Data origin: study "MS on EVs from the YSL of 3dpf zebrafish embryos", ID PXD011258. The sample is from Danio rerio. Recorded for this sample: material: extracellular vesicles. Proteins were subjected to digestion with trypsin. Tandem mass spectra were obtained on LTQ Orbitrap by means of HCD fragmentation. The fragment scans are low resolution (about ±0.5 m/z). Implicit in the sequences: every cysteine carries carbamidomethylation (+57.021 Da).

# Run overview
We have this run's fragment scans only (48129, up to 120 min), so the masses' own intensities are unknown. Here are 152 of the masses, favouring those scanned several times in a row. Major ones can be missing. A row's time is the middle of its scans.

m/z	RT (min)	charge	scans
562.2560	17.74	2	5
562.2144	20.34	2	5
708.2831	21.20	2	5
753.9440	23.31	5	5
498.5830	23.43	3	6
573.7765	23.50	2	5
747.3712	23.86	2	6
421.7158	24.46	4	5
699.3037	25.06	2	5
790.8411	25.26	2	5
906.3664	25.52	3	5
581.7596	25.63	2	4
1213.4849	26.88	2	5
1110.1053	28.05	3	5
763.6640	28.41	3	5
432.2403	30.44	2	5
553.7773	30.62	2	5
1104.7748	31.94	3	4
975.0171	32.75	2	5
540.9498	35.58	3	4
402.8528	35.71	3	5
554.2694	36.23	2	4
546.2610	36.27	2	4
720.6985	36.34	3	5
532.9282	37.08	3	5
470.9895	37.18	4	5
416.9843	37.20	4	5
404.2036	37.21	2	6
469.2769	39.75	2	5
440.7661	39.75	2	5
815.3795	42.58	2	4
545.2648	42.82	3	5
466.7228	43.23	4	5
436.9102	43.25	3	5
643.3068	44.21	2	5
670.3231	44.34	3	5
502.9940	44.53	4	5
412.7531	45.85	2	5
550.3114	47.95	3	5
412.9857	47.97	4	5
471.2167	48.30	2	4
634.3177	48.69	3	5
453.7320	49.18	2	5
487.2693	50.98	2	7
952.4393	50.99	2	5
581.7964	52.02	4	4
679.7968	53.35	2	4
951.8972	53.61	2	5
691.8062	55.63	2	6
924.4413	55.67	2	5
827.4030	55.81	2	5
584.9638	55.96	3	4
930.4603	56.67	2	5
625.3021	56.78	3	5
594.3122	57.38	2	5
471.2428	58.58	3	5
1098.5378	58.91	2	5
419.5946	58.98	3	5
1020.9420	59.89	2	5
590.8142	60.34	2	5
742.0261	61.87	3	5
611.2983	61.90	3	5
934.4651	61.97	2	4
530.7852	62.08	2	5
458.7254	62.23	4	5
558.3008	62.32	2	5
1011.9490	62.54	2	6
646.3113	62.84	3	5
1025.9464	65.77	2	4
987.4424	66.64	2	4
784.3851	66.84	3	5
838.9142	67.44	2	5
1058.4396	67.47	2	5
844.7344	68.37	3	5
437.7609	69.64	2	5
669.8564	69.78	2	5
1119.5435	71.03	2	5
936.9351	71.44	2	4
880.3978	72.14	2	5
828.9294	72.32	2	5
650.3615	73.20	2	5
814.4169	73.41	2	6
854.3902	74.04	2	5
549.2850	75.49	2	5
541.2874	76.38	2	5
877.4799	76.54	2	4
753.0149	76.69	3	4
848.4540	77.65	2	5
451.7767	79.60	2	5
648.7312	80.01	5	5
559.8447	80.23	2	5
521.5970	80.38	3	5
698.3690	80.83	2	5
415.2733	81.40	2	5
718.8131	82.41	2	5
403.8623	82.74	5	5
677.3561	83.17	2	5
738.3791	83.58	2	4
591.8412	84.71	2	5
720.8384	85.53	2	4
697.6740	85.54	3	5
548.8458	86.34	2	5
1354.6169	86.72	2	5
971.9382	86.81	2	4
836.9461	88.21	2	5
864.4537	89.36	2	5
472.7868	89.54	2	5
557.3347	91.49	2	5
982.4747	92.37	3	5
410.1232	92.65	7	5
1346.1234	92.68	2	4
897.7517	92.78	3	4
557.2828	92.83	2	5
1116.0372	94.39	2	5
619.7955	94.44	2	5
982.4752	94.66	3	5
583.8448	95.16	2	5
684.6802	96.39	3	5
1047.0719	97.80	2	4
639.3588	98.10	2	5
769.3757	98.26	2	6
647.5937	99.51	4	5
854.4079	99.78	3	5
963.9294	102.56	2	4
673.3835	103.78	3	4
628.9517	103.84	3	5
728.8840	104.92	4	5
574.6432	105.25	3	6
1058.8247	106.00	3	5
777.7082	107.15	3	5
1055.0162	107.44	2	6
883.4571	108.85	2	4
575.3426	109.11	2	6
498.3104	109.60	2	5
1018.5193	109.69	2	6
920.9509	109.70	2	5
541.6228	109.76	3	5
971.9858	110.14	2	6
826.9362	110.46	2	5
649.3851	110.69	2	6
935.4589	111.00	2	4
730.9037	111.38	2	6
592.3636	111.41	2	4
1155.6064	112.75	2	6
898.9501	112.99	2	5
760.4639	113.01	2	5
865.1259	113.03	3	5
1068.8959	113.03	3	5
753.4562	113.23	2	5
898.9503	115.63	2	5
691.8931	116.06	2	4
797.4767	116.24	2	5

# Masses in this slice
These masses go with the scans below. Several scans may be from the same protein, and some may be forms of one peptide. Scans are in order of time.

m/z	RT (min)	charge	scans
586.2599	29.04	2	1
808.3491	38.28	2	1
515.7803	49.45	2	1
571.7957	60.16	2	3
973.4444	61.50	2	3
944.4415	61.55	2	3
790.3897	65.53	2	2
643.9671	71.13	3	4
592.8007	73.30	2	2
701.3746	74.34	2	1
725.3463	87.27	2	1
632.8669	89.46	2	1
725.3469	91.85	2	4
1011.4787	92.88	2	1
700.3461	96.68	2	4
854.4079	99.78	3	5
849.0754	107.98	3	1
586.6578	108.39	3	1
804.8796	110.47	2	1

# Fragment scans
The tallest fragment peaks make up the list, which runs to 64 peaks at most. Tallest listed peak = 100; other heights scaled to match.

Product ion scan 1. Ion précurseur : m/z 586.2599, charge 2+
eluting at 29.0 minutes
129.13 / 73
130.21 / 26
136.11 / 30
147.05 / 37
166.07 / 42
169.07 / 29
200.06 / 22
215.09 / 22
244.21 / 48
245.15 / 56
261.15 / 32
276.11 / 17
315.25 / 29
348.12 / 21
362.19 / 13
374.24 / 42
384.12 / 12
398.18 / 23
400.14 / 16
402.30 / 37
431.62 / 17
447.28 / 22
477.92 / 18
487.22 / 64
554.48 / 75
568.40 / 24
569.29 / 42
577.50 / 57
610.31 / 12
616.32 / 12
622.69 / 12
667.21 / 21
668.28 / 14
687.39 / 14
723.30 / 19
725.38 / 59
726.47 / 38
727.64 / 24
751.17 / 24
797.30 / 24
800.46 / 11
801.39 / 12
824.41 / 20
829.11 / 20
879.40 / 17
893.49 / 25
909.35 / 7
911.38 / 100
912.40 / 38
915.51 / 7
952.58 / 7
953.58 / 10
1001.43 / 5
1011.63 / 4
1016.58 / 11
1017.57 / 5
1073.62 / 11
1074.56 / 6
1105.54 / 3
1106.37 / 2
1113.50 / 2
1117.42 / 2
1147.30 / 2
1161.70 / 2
Ion assignments: 129.13 [y1-18]; 136.11 [immonium Y]; 147.05 [y1]; 261.15 [b2]; 315.25 [y3]; 348.12 [b3]; 402.30 [y4]; 447.28 [b4]; 577.50 [p-18^2]; 610.31 [b5]; 725.38 [y6]; 824.41 [y7]; 893.49 [y8-18]; 911.38 [y8]; 912.40 [y8+i]
Candidate peptides:
* (ac)-SMSVYCSPAK, probability 25%

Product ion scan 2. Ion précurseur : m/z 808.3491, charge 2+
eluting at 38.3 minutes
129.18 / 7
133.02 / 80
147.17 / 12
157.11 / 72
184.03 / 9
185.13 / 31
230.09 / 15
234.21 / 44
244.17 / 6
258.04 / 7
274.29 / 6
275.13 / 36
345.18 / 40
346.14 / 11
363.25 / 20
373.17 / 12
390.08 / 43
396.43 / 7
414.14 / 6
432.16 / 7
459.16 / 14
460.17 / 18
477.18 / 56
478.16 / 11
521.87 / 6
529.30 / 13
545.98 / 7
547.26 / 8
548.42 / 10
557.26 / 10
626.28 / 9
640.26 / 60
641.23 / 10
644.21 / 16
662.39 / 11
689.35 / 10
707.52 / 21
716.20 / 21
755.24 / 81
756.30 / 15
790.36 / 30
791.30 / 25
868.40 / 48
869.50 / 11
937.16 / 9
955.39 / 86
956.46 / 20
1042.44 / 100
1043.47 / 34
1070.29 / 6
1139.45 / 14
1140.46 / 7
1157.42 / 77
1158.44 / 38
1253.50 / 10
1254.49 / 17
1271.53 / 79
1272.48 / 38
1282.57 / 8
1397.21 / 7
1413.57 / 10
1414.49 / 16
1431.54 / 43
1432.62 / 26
Ion assignments: 129.18 [y1-18]; 147.17 [y1]; 157.11 [a2]; 185.13 [b2]; 234.21 [y2]; 345.18 [b3]; 363.25 [y3]; 459.16 [b4]; 460.17 [y4-17]; 477.18 [y4]; 478.16 [y4+i]; 521.87 [y9^2]; 557.26 [b5-17]; 640.26 [y5]; 641.23 [y5+i]; 644.21 [b6-17]; 716.20 [y12^2]; 755.24 [y6]; 756.30 [y6+i]; 868.40 [y7]; 869.50 [y7+i]; 955.39 [y8]; 956.46 [y8+i]; 1042.44 [y9]; 1043.47 [y9+i]; 1139.45 [b10]; 1157.42 [y10]; 1158.44 [y10+i]; 1253.50 [b11]; 1254.49 [y11-17]; 1271.53 [y11]; 1272.48 [y11+i]; 1413.57 [y12-18]; 1414.49 [y12-17]; 1431.54 [y12]; 1432.62 [y12+i]
Candidate peptides:
* ALCNDSSLDYNESK, probability 99%

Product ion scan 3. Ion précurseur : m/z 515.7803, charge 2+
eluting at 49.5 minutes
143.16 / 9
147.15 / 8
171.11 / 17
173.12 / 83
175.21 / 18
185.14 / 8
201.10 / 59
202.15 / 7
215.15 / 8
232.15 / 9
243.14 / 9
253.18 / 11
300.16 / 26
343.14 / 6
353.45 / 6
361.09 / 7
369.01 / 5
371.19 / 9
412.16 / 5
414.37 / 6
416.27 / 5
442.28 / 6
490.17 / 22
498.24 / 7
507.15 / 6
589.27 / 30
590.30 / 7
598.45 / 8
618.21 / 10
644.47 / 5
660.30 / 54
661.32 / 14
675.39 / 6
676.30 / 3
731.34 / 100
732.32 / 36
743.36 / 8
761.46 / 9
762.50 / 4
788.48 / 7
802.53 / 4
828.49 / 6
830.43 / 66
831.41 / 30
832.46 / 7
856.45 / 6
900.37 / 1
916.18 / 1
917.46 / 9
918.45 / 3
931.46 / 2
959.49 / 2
Ion assignments: 173.12 [a2]; 175.21 [y1]; 201.10 [b2]; 215.15 [y2-17]; 232.15 [y2]; 300.16 [b3]; 361.09 [y3]; 371.19 [b4]; 442.28 [b5]; 490.17 [y4]; 589.27 [y5]; 590.30 [y5+i]; 660.30 [y6]; 661.32 [y6+i]; 731.34 [y7]; 732.32 [y7+i]; 828.49 [a9]; 830.43 [y8]; 831.41 [y8+i]; 856.45 [b9]
Candidate peptides:
* SIVAAVEEGR, probability 99%

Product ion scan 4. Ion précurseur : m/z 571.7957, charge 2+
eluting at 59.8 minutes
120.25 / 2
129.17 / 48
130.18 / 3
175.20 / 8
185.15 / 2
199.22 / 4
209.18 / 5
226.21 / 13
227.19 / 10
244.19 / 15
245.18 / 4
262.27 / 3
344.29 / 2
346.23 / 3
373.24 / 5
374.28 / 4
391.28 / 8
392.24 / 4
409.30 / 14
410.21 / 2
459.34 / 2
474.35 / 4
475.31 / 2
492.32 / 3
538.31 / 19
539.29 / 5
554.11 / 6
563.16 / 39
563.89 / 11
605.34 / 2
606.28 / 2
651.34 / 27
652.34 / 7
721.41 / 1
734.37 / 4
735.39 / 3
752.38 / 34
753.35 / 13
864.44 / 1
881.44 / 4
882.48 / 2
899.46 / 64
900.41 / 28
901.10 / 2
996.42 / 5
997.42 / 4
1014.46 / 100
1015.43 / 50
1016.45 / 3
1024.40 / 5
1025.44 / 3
Ion assignments: 120.25 [immonium F]; 175.20 [y1]; 226.21 [b2-18]; 244.19 [b2]; 262.27 [y2]; 373.24 [b3-18]; 391.28 [b3]; 409.30 [y3]; 410.21 [y3+i]; 474.35 [b4-18]; 492.32 [b4]; 538.31 [y4]; 539.29 [y4+i]; 563.16 [p-18^2]; 605.34 [b5]; 651.34 [y5]; 652.34 [y5+i]; 734.37 [b6]; 752.38 [y6]; 753.35 [y6+i]; 864.44 [b7-17]; 899.46 [y7]; 900.41 [y7+i]; 1014.46 [y8]; 1015.43 [y8+i]
Candidate peptides:
* KDFTLEFSR, probability 99%

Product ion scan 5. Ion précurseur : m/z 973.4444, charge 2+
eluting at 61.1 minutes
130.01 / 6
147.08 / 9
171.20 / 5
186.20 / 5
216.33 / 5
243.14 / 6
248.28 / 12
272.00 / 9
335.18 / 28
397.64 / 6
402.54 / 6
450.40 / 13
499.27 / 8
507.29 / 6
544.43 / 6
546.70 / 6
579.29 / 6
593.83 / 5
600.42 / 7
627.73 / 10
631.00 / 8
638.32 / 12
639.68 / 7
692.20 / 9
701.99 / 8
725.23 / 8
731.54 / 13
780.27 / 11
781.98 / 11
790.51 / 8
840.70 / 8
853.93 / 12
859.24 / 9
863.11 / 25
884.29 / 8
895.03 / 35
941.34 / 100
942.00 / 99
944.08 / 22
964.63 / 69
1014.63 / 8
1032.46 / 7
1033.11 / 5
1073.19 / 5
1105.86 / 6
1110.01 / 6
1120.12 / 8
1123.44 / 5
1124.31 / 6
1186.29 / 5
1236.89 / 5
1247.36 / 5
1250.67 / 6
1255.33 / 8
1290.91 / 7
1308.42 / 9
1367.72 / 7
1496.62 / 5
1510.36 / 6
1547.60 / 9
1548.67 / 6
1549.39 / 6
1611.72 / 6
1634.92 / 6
Ion assignments: 147.08 [y1]; 248.28 [y2]; 272.00 [b2]; 335.18 [y3]; 450.40 [y4]; 579.29 [y5]; 627.73 [b10^2]; 638.32 [b5]; 692.20 [y6]; 780.27 [y13-18^2]; 895.03 [y15^2]; 964.63 [p-18^2]; 1123.44 [b9-17]; 1308.42 [y11]; 1367.72 [b11]; 1496.62 [b12]; 1611.72 [b13]
Candidate peptides:
* (ac)-DNPLRPEEM(ox)NLEDSTK, probability 80%
* (ac)-DNPLRP(ox)EEMNLEDSTK, probability 5%

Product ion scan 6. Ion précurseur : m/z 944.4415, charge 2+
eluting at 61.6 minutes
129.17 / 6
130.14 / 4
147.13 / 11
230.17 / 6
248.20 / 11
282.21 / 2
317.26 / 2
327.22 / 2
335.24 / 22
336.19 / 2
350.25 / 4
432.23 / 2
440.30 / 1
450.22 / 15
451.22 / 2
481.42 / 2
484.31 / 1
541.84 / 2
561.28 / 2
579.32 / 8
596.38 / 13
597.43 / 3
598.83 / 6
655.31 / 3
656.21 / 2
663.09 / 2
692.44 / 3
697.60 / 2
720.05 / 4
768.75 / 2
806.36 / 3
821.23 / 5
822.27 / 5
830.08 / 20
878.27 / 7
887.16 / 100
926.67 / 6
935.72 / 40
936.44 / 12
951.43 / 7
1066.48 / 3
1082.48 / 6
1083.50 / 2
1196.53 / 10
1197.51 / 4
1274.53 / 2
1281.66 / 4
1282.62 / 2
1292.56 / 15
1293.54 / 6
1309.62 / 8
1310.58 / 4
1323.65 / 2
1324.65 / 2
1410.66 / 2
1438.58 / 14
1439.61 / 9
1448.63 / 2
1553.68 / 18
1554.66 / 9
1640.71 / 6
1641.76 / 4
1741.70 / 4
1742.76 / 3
Ion assignments: 129.17 [y1-18]; 147.13 [y1]; 248.20 [y2]; 317.26 [y3-18]; 327.22 [b3]; 335.24 [y3]; 432.23 [y4-18]; 440.30 [b4]; 450.22 [y4]; 451.22 [y4+i]; 561.28 [y5-18]; 596.38 [b5]; 597.43 [b5+i]; 655.31 [b11^2]; 692.44 [y6]; 806.36 [y7]; 822.27 [b7]; 830.08 [y14^2]; 887.16 [y15^2]; 935.72 [p-18^2]; 951.43 [b8]; 1066.48 [y9]; 1082.48 [b9]; 1083.50 [b9+i]; 1196.53 [b10]; 1197.51 [b10+i]; 1274.53 [y11-18]; 1281.66 [a11]; 1292.56 [y11]; 1293.54 [y11+i]; 1309.62 [b11]; 1310.58 [b11+i]; 1410.66 [a12]; 1438.58 [b12]; 1439.61 [b12+i]; 1448.63 [y12]; 1553.68 [b13]; 1554.66 [b13+i]; 1640.71 [b14]; 1741.70 [b15]; 1742.76 [b15+i]
Candidate peptides:
* DNPLRPEEMNLEDSTK, probability 99%

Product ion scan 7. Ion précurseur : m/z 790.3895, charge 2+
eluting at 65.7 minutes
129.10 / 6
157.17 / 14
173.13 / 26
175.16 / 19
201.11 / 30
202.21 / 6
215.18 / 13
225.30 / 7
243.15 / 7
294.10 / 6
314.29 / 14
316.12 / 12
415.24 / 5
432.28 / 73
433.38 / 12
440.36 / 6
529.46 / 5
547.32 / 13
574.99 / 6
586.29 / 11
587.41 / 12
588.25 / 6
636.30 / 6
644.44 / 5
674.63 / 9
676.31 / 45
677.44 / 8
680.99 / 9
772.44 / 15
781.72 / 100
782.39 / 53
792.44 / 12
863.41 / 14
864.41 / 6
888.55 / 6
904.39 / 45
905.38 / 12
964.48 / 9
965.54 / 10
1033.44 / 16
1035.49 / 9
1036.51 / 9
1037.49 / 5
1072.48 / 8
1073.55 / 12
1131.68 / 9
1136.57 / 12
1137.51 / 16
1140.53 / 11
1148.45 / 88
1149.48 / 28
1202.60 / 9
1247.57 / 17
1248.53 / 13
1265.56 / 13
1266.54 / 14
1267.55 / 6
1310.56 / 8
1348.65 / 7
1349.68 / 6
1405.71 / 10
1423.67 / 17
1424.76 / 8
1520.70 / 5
Ion assignments: 129.10 [a1]; 157.17 [y1-18]; 175.16 [y1]; 215.18 [y2-17]; 316.12 [y3-17]; 415.24 [y4-17]; 432.28 [y4]; 433.38 [y4+i]; 440.36 [b4]; 547.32 [y5]; 574.99 [b10^2]; 587.41 [b5]; 588.25 [b5+i]; 676.31 [y6]; 677.44 [y6+i]; 772.44 [b7-17]; 781.72 [p-18^2]; 904.39 [b8]; 905.38 [b8+i]; 1033.44 [b9]; 1140.53 [y10]; 1148.45 [b10]; 1149.48 [b10+i]; 1247.57 [b11]; 1248.53 [b11+i]; 1310.56 [y12]; 1348.65 [b12]; 1349.68 [b12+i]; 1405.71 [b13]; 1423.67 [y13]; 1424.76 [y13+i]
Candidate peptides:
* RIGIFSDDEDVTGR, probability 99%

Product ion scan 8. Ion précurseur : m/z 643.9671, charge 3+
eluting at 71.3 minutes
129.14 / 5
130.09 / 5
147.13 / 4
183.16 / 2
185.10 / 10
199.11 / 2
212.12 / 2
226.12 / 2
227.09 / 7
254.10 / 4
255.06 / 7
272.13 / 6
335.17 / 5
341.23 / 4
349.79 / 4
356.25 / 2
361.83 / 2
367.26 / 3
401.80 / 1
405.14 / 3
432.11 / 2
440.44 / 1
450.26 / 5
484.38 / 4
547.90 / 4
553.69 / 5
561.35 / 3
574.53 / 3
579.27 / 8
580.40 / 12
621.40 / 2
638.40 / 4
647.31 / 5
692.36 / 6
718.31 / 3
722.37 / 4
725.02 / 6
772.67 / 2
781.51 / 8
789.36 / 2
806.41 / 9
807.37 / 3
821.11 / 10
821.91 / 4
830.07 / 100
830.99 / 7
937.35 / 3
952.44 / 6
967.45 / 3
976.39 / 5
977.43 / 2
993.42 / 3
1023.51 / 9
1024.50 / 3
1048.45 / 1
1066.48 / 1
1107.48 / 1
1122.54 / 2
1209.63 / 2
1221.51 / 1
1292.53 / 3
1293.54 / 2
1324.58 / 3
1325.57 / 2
Compared with scan 6, the neutral mass is about 42.01 Da heavier. Shared peaks include scan 6's y1, y3, y4, y6, y7, y9, y11 and y14^2. Moved by the same mass: that scan's b8 to 993.42.
Ion assignments: 129.14 [y1-18]; 147.13 [y1]; 185.10 [b3^2]; 254.10 [b2-18]; 255.06 [b2-17]; 272.13 [b2]; 335.17 [y3]; 341.23 [a3]; 450.26 [y4]; 561.35 [y5-18]; 579.27 [y5]; 621.40 [b5-17]; 692.36 [y6]; 718.31 [b6-17]; 725.02 [y12^2]; 781.51 [y13^2]; 806.41 [y7]; 807.37 [y7+i]; 821.11 [y14-18^2]; 830.07 [y14^2]; 937.35 [y8]; 993.42 [b8]; 1066.48 [y9]; 1292.53 [y11]; 1293.54 [y11+i]
Candidate peptides:
* (ac)-DNPLRPEEMNLEDSTK, probability 85%

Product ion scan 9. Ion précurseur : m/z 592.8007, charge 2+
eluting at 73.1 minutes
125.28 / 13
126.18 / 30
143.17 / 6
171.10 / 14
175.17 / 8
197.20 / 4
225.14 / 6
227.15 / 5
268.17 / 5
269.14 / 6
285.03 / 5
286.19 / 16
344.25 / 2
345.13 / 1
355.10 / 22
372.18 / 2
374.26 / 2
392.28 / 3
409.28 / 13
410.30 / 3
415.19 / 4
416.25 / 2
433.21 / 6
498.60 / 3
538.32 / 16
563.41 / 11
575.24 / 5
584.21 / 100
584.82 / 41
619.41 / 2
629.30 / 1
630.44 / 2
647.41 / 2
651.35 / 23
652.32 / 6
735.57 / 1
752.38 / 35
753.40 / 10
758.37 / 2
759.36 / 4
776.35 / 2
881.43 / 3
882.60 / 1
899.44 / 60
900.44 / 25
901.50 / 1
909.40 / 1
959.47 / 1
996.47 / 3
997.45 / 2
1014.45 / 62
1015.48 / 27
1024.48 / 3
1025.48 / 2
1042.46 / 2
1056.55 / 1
Compared with scan 4, this peptide measures about 42.01 Da heavier. Recurring here: that scan's y1, y3, y4, y5, y6, y7 and y8. Shifted by that mass: scan 4's b2 to 286.19, b3 to 433.21, b6 to 776.35.
Ion assignments: 143.17 [a1]; 171.10 [b1]; 175.17 [y1]; 268.17 [b2-18]; 269.14 [b2-17]; 286.19 [b2]; 392.28 [y3-17]; 409.28 [y3]; 410.30 [y3+i]; 415.19 [b3-18]; 433.21 [b3]; 538.32 [y4]; 584.21 [p-18^2]; 629.30 [b5-18]; 651.35 [y5]; 652.32 [y5+i]; 752.38 [y6]; 753.40 [y6+i]; 758.37 [b6-18]; 759.36 [b6-17]; 776.35 [b6]; 881.43 [y7-18]; 882.60 [y7-18+i]; 899.44 [y7]; 900.44 [y7+i]; 996.47 [y8-18]; 1014.45 [y8]; 1015.48 [y8+i]
Candidate peptides:
* (ac)-KDFTLEFSR, probability 90%

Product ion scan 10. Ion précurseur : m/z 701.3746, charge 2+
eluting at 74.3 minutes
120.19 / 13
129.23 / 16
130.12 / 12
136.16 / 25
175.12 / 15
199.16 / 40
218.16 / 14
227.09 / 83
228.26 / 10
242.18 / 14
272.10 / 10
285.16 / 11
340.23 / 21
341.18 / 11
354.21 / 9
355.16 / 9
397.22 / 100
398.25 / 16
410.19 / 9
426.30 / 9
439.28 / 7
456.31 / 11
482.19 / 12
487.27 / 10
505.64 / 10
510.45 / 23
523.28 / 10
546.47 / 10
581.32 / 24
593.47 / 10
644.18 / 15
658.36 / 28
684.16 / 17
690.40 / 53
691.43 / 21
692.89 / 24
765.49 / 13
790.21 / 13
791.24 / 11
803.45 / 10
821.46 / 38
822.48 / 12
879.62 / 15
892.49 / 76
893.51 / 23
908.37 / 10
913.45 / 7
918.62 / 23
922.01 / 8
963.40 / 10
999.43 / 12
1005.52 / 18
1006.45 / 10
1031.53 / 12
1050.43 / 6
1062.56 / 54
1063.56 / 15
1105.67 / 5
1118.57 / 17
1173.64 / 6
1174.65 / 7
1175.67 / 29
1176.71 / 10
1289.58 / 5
Ion assignments: 199.16 [a2]; 218.16 [y2]; 227.09 [b2]; 340.23 [b3]; 397.22 [b4]; 398.25 [b4+i]; 510.45 [b5]; 546.47 [y6]; 581.32 [b6]; 690.40 [y8]; 691.43 [y8+i]; 803.45 [y9-18]; 821.46 [y9]; 822.48 [y9+i]; 892.49 [y10]; 893.51 [y10+i]; 913.45 [b10]; 1005.52 [y11]; 1006.45 [y11+i]; 1062.56 [y12]; 1063.56 [y12+i]; 1175.67 [y13]; 1176.71 [y13+i]
Candidate peptides:
* (+26)-AEIGIAMGSGTAVAK, probability 85%

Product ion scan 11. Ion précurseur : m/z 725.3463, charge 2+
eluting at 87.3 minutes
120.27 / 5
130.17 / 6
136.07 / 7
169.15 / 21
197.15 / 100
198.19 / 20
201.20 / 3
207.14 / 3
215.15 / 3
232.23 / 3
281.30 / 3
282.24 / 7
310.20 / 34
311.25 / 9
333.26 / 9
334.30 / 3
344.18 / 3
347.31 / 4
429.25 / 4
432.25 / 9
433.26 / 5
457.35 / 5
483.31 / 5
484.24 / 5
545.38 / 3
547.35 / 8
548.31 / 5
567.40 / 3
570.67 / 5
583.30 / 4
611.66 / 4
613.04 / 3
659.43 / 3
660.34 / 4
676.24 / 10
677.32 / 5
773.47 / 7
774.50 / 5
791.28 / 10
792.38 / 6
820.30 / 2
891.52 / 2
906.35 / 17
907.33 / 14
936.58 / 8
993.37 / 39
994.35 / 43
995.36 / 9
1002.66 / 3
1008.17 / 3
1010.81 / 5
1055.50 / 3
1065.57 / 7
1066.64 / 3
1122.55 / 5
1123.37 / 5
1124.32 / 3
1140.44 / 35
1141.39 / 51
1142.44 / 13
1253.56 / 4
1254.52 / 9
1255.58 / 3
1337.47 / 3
Compared with scan 7, this peptide measures about 130.09 Da lighter. Shared peaks include scan 7's y4, y5, y6 and y10. Shifted by that mass: that scan's b4 to 310.20 (b3 here), b5 to 457.35 (b4 here).
Ion assignments: 169.15 [a2]; 197.15 [b2]; 215.15 [y2-17]; 232.23 [y2]; 282.24 [a3]; 310.20 [b3]; 333.26 [y3]; 429.25 [a4]; 432.25 [y4]; 457.35 [b4]; 547.35 [y5]; 659.43 [b6]; 676.24 [y6]; 677.32 [y6+i]; 773.47 [y7-18]; 791.28 [y7]; 792.38 [y7+i]; 906.35 [y8]; 993.37 [y9]; 1122.55 [y10-18]; 1140.44 [y10]; 1253.56 [y11]
Candidate peptides:
* (+26)-IGIFSDDEDVTGR, probability 85%

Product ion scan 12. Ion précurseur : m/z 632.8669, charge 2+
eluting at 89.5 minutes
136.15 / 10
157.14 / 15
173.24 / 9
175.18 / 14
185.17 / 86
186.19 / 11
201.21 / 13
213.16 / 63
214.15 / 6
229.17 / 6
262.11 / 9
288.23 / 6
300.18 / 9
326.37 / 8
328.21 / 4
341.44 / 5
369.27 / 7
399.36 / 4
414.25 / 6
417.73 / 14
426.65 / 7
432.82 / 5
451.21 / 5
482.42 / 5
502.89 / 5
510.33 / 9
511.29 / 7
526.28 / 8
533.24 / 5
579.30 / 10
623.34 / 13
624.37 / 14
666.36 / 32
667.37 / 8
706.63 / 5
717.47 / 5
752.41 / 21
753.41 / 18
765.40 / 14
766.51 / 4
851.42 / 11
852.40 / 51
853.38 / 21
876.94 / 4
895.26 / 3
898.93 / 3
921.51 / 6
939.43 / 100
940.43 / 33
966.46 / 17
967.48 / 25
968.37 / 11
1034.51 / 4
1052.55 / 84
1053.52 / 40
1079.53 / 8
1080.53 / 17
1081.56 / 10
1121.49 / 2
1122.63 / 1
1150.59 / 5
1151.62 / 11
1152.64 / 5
Ion assignments: 136.15 [immonium Y]; 157.14 [y1-18]; 175.18 [y1]; 185.17 [a2]; 213.16 [b2]; 288.23 [y2]; 326.37 [b3]; 417.73 [y7-18^2]; 426.65 [y7^2]; 451.21 [y3]; 482.42 [b5-18]; 579.30 [y4]; 666.36 [y5]; 667.37 [y5+i]; 765.40 [y6]; 766.51 [y6+i]; 852.40 [y7]; 853.38 [y7+i]; 921.51 [y8-18]; 939.43 [y8]; 940.43 [y8+i]; 1034.51 [y9-18]; 1052.55 [y9]; 1053.52 [y9+i]; 1151.62 [y10]; 1152.64 [y10+i]
Candidate peptides:
* LVISSVSQYLR, probability 99%

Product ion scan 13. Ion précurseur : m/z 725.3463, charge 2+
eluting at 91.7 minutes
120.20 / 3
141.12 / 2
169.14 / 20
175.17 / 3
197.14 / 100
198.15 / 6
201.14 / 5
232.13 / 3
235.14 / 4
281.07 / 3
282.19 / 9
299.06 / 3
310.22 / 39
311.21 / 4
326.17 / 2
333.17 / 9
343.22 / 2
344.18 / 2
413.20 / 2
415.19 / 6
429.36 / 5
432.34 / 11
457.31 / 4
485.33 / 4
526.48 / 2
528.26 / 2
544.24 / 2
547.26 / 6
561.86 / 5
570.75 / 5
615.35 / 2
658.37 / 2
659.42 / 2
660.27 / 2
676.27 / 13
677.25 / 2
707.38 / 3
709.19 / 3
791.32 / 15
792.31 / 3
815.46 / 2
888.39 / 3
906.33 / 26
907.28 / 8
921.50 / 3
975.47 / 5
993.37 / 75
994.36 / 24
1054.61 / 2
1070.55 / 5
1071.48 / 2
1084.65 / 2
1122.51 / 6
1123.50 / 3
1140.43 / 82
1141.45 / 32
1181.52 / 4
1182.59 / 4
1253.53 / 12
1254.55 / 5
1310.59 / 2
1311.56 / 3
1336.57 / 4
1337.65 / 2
The same precursor as scan 11, but 4 min later. The peaks in common include scan 11's y4, y5, y6, y7, y8, y9, y10 and y11.
Ion assignments: 120.20 [immonium F]; 169.14 [a2]; 175.17 [y1]; 197.14 [b2]; 232.13 [y2]; 282.19 [a3]; 310.22 [b3]; 333.17 [y3]; 415.19 [y4-17]; 429.36 [a4]; 432.34 [y4]; 457.31 [b4]; 544.24 [b5]; 547.26 [y5]; 570.75 [y10^2]; 658.37 [y6-18]; 676.27 [y6]; 677.25 [y6+i]; 791.32 [y7]; 792.31 [y7+i]; 888.39 [y8-18]; 906.33 [y8]; 907.28 [y8+i]; 975.47 [y9-18]; 993.37 [y9]; 994.36 [y9+i]; 1122.51 [y10-18]; 1140.43 [y10]; 1141.45 [y10+i]; 1253.53 [y11]; 1254.55 [y11+i]; 1310.59 [y12]
Candidate peptides:
* (+26)-IGIFSDDEDVTGR, probability 90%

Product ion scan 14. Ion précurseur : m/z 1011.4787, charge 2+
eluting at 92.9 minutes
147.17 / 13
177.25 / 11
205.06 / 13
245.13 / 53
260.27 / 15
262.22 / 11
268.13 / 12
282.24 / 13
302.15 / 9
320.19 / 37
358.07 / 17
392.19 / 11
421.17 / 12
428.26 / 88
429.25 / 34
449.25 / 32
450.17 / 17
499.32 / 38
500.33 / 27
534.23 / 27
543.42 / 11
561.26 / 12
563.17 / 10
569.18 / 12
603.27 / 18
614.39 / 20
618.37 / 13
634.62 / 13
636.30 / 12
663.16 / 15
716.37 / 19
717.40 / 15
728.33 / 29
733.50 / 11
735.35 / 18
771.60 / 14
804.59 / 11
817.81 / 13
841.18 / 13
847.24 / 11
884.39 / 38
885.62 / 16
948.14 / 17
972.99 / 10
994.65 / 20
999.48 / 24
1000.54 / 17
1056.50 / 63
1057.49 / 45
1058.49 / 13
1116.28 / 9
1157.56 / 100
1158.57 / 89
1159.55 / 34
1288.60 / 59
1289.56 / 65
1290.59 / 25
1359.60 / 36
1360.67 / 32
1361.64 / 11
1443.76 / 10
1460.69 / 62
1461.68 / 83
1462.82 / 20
Ion assignments: 147.17 [y1]; 205.06 [b2]; 260.27 [y2]; 302.15 [b3-18]; 320.19 [b3]; 421.17 [a4]; 428.26 [y4]; 429.25 [y4+i]; 449.25 [b4]; 499.32 [y5]; 534.23 [a5]; 614.39 [y6]; 663.16 [b6]; 716.37 [b7-18]; 728.33 [y7]; 884.39 [y9]; 999.48 [y10]; 1000.54 [y10+i]; 1056.50 [y11]; 1057.49 [y11+i]; 1157.56 [y12]; 1158.57 [y12+i]; 1288.60 [y13]; 1359.60 [y14]; 1360.67 [y14+i]; 1460.69 [y15]
Candidate peptides:
* GFDEITAMTGDGVNDAPALK, probability 99%

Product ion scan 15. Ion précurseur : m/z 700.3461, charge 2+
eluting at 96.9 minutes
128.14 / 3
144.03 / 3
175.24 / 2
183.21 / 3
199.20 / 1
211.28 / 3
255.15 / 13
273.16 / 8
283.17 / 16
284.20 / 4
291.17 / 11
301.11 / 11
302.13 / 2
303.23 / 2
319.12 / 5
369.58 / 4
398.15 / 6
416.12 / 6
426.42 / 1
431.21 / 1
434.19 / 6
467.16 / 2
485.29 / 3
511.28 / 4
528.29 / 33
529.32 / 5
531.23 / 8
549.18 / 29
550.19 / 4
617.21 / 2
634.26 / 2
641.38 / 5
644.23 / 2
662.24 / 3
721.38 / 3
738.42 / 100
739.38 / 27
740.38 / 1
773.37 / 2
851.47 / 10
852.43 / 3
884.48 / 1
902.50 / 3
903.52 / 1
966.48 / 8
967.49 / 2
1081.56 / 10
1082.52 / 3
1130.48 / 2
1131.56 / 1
Ion assignments: 144.03 [a1]; 175.24 [y1]; 291.17 [a2]; 301.11 [b2-18]; 303.23 [y2]; 319.12 [b2]; 416.12 [b3-18]; 431.21 [y3]; 434.19 [b3]; 511.28 [y4-17]; 528.29 [y4]; 529.32 [y4+i]; 531.23 [b4-18]; 549.18 [b4]; 550.19 [b4+i]; 634.26 [a5]; 641.38 [y5]; 644.23 [b5-18]; 662.24 [b5]; 721.38 [y6-17]; 738.42 [y6]; 739.38 [y6+i]; 851.47 [y7]; 852.43 [y7+i]; 966.48 [y8]; 967.49 [y8+i]; 1081.56 [y9]; 1082.52 [y9+i]
Candidate peptides:
* (ac)-EFDDLPLPQQR, probability 65%

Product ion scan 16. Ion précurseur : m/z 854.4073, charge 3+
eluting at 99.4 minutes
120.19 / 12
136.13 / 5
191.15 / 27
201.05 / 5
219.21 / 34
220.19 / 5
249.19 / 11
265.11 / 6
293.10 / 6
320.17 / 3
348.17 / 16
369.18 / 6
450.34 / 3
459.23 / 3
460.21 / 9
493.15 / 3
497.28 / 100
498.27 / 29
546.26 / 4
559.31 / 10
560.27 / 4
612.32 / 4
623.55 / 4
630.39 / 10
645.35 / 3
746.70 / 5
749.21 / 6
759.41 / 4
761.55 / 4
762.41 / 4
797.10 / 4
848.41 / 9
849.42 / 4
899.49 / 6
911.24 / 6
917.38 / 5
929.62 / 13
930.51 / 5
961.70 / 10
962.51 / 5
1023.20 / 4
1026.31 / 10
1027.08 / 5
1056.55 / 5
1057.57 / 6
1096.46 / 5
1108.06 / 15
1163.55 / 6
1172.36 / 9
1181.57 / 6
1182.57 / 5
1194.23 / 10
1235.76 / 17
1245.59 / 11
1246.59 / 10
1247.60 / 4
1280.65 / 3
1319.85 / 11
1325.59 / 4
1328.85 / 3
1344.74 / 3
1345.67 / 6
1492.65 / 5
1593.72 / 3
Ion assignments: 120.19 [immonium F]; 136.13 [immonium Y]; 191.15 [a2]; 219.21 [b2]; 249.19 [y4^2]; 320.17 [a3]; 348.17 [b3]; 493.15 [b4-18]; 497.28 [y4]; 498.27 [y4+i]; 612.32 [y5]; 623.55 [y11^2]; 797.10 [y14^2]; 848.41 [p-18^3]; 911.24 [y16^2]; 929.62 [y8]; 930.51 [y8+i]; 961.70 [y17^2]; 1026.31 [y18^2]; 1172.36 [y20^2]; 1245.59 [y11]; 1246.59 [y11+i]; 1344.74 [y12]
Candidate peptides:
* FAEYETDLTFVGCVGM(ox)LDPPRK, probability 99%

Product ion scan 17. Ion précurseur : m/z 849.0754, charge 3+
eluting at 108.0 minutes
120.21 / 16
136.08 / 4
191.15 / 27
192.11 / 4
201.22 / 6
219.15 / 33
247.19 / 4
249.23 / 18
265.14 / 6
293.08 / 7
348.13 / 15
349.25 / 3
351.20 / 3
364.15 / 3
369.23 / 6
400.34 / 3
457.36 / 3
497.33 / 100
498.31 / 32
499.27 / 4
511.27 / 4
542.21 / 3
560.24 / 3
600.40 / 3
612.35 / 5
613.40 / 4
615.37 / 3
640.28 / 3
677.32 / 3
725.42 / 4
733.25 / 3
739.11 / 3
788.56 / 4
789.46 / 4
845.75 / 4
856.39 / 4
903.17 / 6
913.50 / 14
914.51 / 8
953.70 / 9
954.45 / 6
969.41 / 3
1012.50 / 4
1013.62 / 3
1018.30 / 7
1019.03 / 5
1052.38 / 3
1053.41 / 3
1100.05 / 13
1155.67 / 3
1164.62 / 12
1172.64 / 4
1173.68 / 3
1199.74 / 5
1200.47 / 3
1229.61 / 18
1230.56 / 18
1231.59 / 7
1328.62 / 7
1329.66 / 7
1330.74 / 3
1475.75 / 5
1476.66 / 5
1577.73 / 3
Relative to scan 16, the neutral mass is about 16.00 Da lighter. Shared peaks include scan 16's b2, b3, y4, y4^2 and y5. Shifted by that mass, divided by the ion's charge: that scan's y8 to 913.50, y11 to 1229.61, y11^2 to 615.37, y12 to 1328.62, y16^2 to 903.17.
Ion assignments: 120.21 [immonium F]; 136.08 [immonium Y]; 191.15 [a2]; 219.15 [b2]; 249.23 [y4^2]; 348.13 [b3]; 400.34 [y3]; 457.36 [y8^2]; 497.33 [y4]; 498.31 [y4+i]; 511.27 [b4]; 612.35 [y5]; 615.37 [y11^2]; 640.28 [b5]; 725.42 [y6]; 903.17 [y16^2]; 913.50 [y8]; 914.51 [y8+i]; 953.70 [y17^2]; 969.41 [b8]; 1012.50 [y9]; 1013.62 [y9+i]; 1052.38 [b9-18]; 1172.64 [y10]; 1199.74 [y21^2]; 1229.61 [y11]; 1230.56 [y11+i]; 1328.62 [y12]; 1329.66 [y12+i]; 1475.75 [y13]; 1476.66 [y13+i]
Candidate peptides:
* FAEYETDLTFVGCVGMLDPPRK, probability 99%

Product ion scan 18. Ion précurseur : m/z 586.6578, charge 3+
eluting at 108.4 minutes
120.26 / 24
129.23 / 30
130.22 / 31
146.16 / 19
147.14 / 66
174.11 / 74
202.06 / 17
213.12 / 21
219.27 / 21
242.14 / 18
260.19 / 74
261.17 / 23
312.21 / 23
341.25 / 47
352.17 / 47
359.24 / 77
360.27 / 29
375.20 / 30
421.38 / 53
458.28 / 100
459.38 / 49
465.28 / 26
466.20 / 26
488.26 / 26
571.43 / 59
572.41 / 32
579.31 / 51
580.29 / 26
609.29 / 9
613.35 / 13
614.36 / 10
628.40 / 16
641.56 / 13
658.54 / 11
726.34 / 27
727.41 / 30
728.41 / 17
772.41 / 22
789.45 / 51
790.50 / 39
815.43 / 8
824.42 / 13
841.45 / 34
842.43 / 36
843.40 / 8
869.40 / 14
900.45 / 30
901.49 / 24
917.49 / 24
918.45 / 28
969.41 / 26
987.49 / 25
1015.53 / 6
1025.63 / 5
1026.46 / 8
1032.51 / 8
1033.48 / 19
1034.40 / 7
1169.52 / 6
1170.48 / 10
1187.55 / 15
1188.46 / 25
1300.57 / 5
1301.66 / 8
Ion assignments: 147.14 [y1]; 242.14 [y2-18]; 260.19 [y2]; 341.25 [y3-18]; 352.17 [b3]; 359.24 [y3]; 421.38 [b7^2]; 458.28 [y4]; 465.28 [b4]; 571.43 [y5]; 579.31 [b5]; 726.34 [b6]; 772.41 [y12^2 or y6-17]; 789.45 [y6]; 824.42 [b7-17]; 841.45 [b7]; 900.45 [y7-17]; 917.49 [y7]; 969.41 [b8]; 1015.53 [y8-17]; 1032.51 [y8]; 1169.52 [b9-18]; 1170.48 [b9-17]; 1187.55 [b9]; 1300.57 [b10]
Candidate peptides:
* LTHLNFDQW(diox)IVVLK, probability 90%

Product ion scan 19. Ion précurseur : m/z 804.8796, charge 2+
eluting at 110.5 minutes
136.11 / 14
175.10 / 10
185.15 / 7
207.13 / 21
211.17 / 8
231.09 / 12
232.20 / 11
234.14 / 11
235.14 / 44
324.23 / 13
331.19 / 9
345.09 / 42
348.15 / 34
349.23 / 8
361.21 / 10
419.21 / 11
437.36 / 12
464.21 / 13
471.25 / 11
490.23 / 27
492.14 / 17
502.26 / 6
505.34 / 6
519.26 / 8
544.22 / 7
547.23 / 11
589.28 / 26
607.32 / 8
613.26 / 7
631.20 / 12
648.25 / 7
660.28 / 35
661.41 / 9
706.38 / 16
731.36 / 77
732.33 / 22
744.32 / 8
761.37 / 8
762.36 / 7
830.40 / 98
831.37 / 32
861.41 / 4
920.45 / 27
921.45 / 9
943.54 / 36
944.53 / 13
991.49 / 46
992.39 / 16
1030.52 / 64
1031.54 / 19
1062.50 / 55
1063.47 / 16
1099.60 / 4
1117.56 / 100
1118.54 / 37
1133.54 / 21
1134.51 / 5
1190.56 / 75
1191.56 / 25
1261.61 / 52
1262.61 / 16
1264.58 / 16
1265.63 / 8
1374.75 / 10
Relative to scan 3, the neutral mass is about 578.20 Da heavier. Shared peaks include scan 3's y1, y3, y4, y5, y6, y7 and y8.
Ion assignments: 175.10 [y1]; 231.09 [b2]; 345.09 [b3]; 361.21 [y3]; 464.21 [a4]; 490.23 [y4]; 492.14 [b4]; 589.28 [y5]; 648.25 [b6-18]; 660.28 [y6]; 661.41 [y6+i]; 731.36 [y7]; 732.33 [y7+i]; 761.37 [b7-18]; 830.40 [y8]; 831.37 [y8+i]; 861.41 [b8-17]; 943.54 [y9]; 944.53 [y9+i]; 1030.52 [y10]; 1031.54 [y10+i]; 1099.60 [y11-18]; 1117.56 [y11]; 1118.54 [y11+i]; 1264.58 [y12]; 1265.63 [y12+i]
Candidate peptides:
* DDNFSSIVAAVEEGR, probability 99%

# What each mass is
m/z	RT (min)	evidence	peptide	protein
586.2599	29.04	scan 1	(ac)-SMSVYCSPAK (only a guess)	atp2a1, if the peptide is right
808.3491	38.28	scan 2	ALCNDSSLDYNESK	atp2a1
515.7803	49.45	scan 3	SIVAAVEEGR	atp2a1
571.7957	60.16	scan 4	KDFTLEFSR	atp2a1
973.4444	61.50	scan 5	(ac)-DNPLRPEEM(ox)NLEDSTK (site uncertain)	atp2a1
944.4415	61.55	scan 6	DNPLRPEEMNLEDSTK	atp2a1
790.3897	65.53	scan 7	RIGIFSDDEDVTGR	atp2a1
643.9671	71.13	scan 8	(ac)-DNPLRPEEMNLEDSTK	atp2a1
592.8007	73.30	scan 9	(ac)-KDFTLEFSR	atp2a1
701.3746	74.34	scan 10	(+26)-AEIGIAMGSGTAVAK	atp2a1
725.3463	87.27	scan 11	(+26)-IGIFSDDEDVTGR	atp2a1
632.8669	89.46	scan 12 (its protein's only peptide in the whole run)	LVISSVSQYLR	klhl43 (rests on one peptide)
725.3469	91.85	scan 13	(+26)-IGIFSDDEDVTGR	atp2a1
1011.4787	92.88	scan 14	GFDEITAMTGDGVNDAPALK	atp2a1
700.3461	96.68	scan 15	(ac)-EFDDLPLPQQR (uncertain)	atp2a1, if the peptide is right
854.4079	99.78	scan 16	FAEYETDLTFVGCVGM(ox)LDPPRK	atp2a1
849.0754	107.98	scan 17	FAEYETDLTFVGCVGMLDPPRK	atp2a1
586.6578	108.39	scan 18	LTHLNFDQW(diox)IVVLK	atp2a1
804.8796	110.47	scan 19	DDNFSSIVAAVEEGR	atp2a1

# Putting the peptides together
- Scans 2, 3, 4, 5, 6, 7, 8, 9, 10, 11, 13, 14, 16, 17, 18 and 19: 11 peptides of Calcium-transporting ATPase (atp2a1, Q642Z0). These scans cover residues 418-431, 481-489, 568-605, 638-651, 693-712, 714-728, 737-751 and 959-972 of its 994 residues. Scans 1 and 15 may belong here too.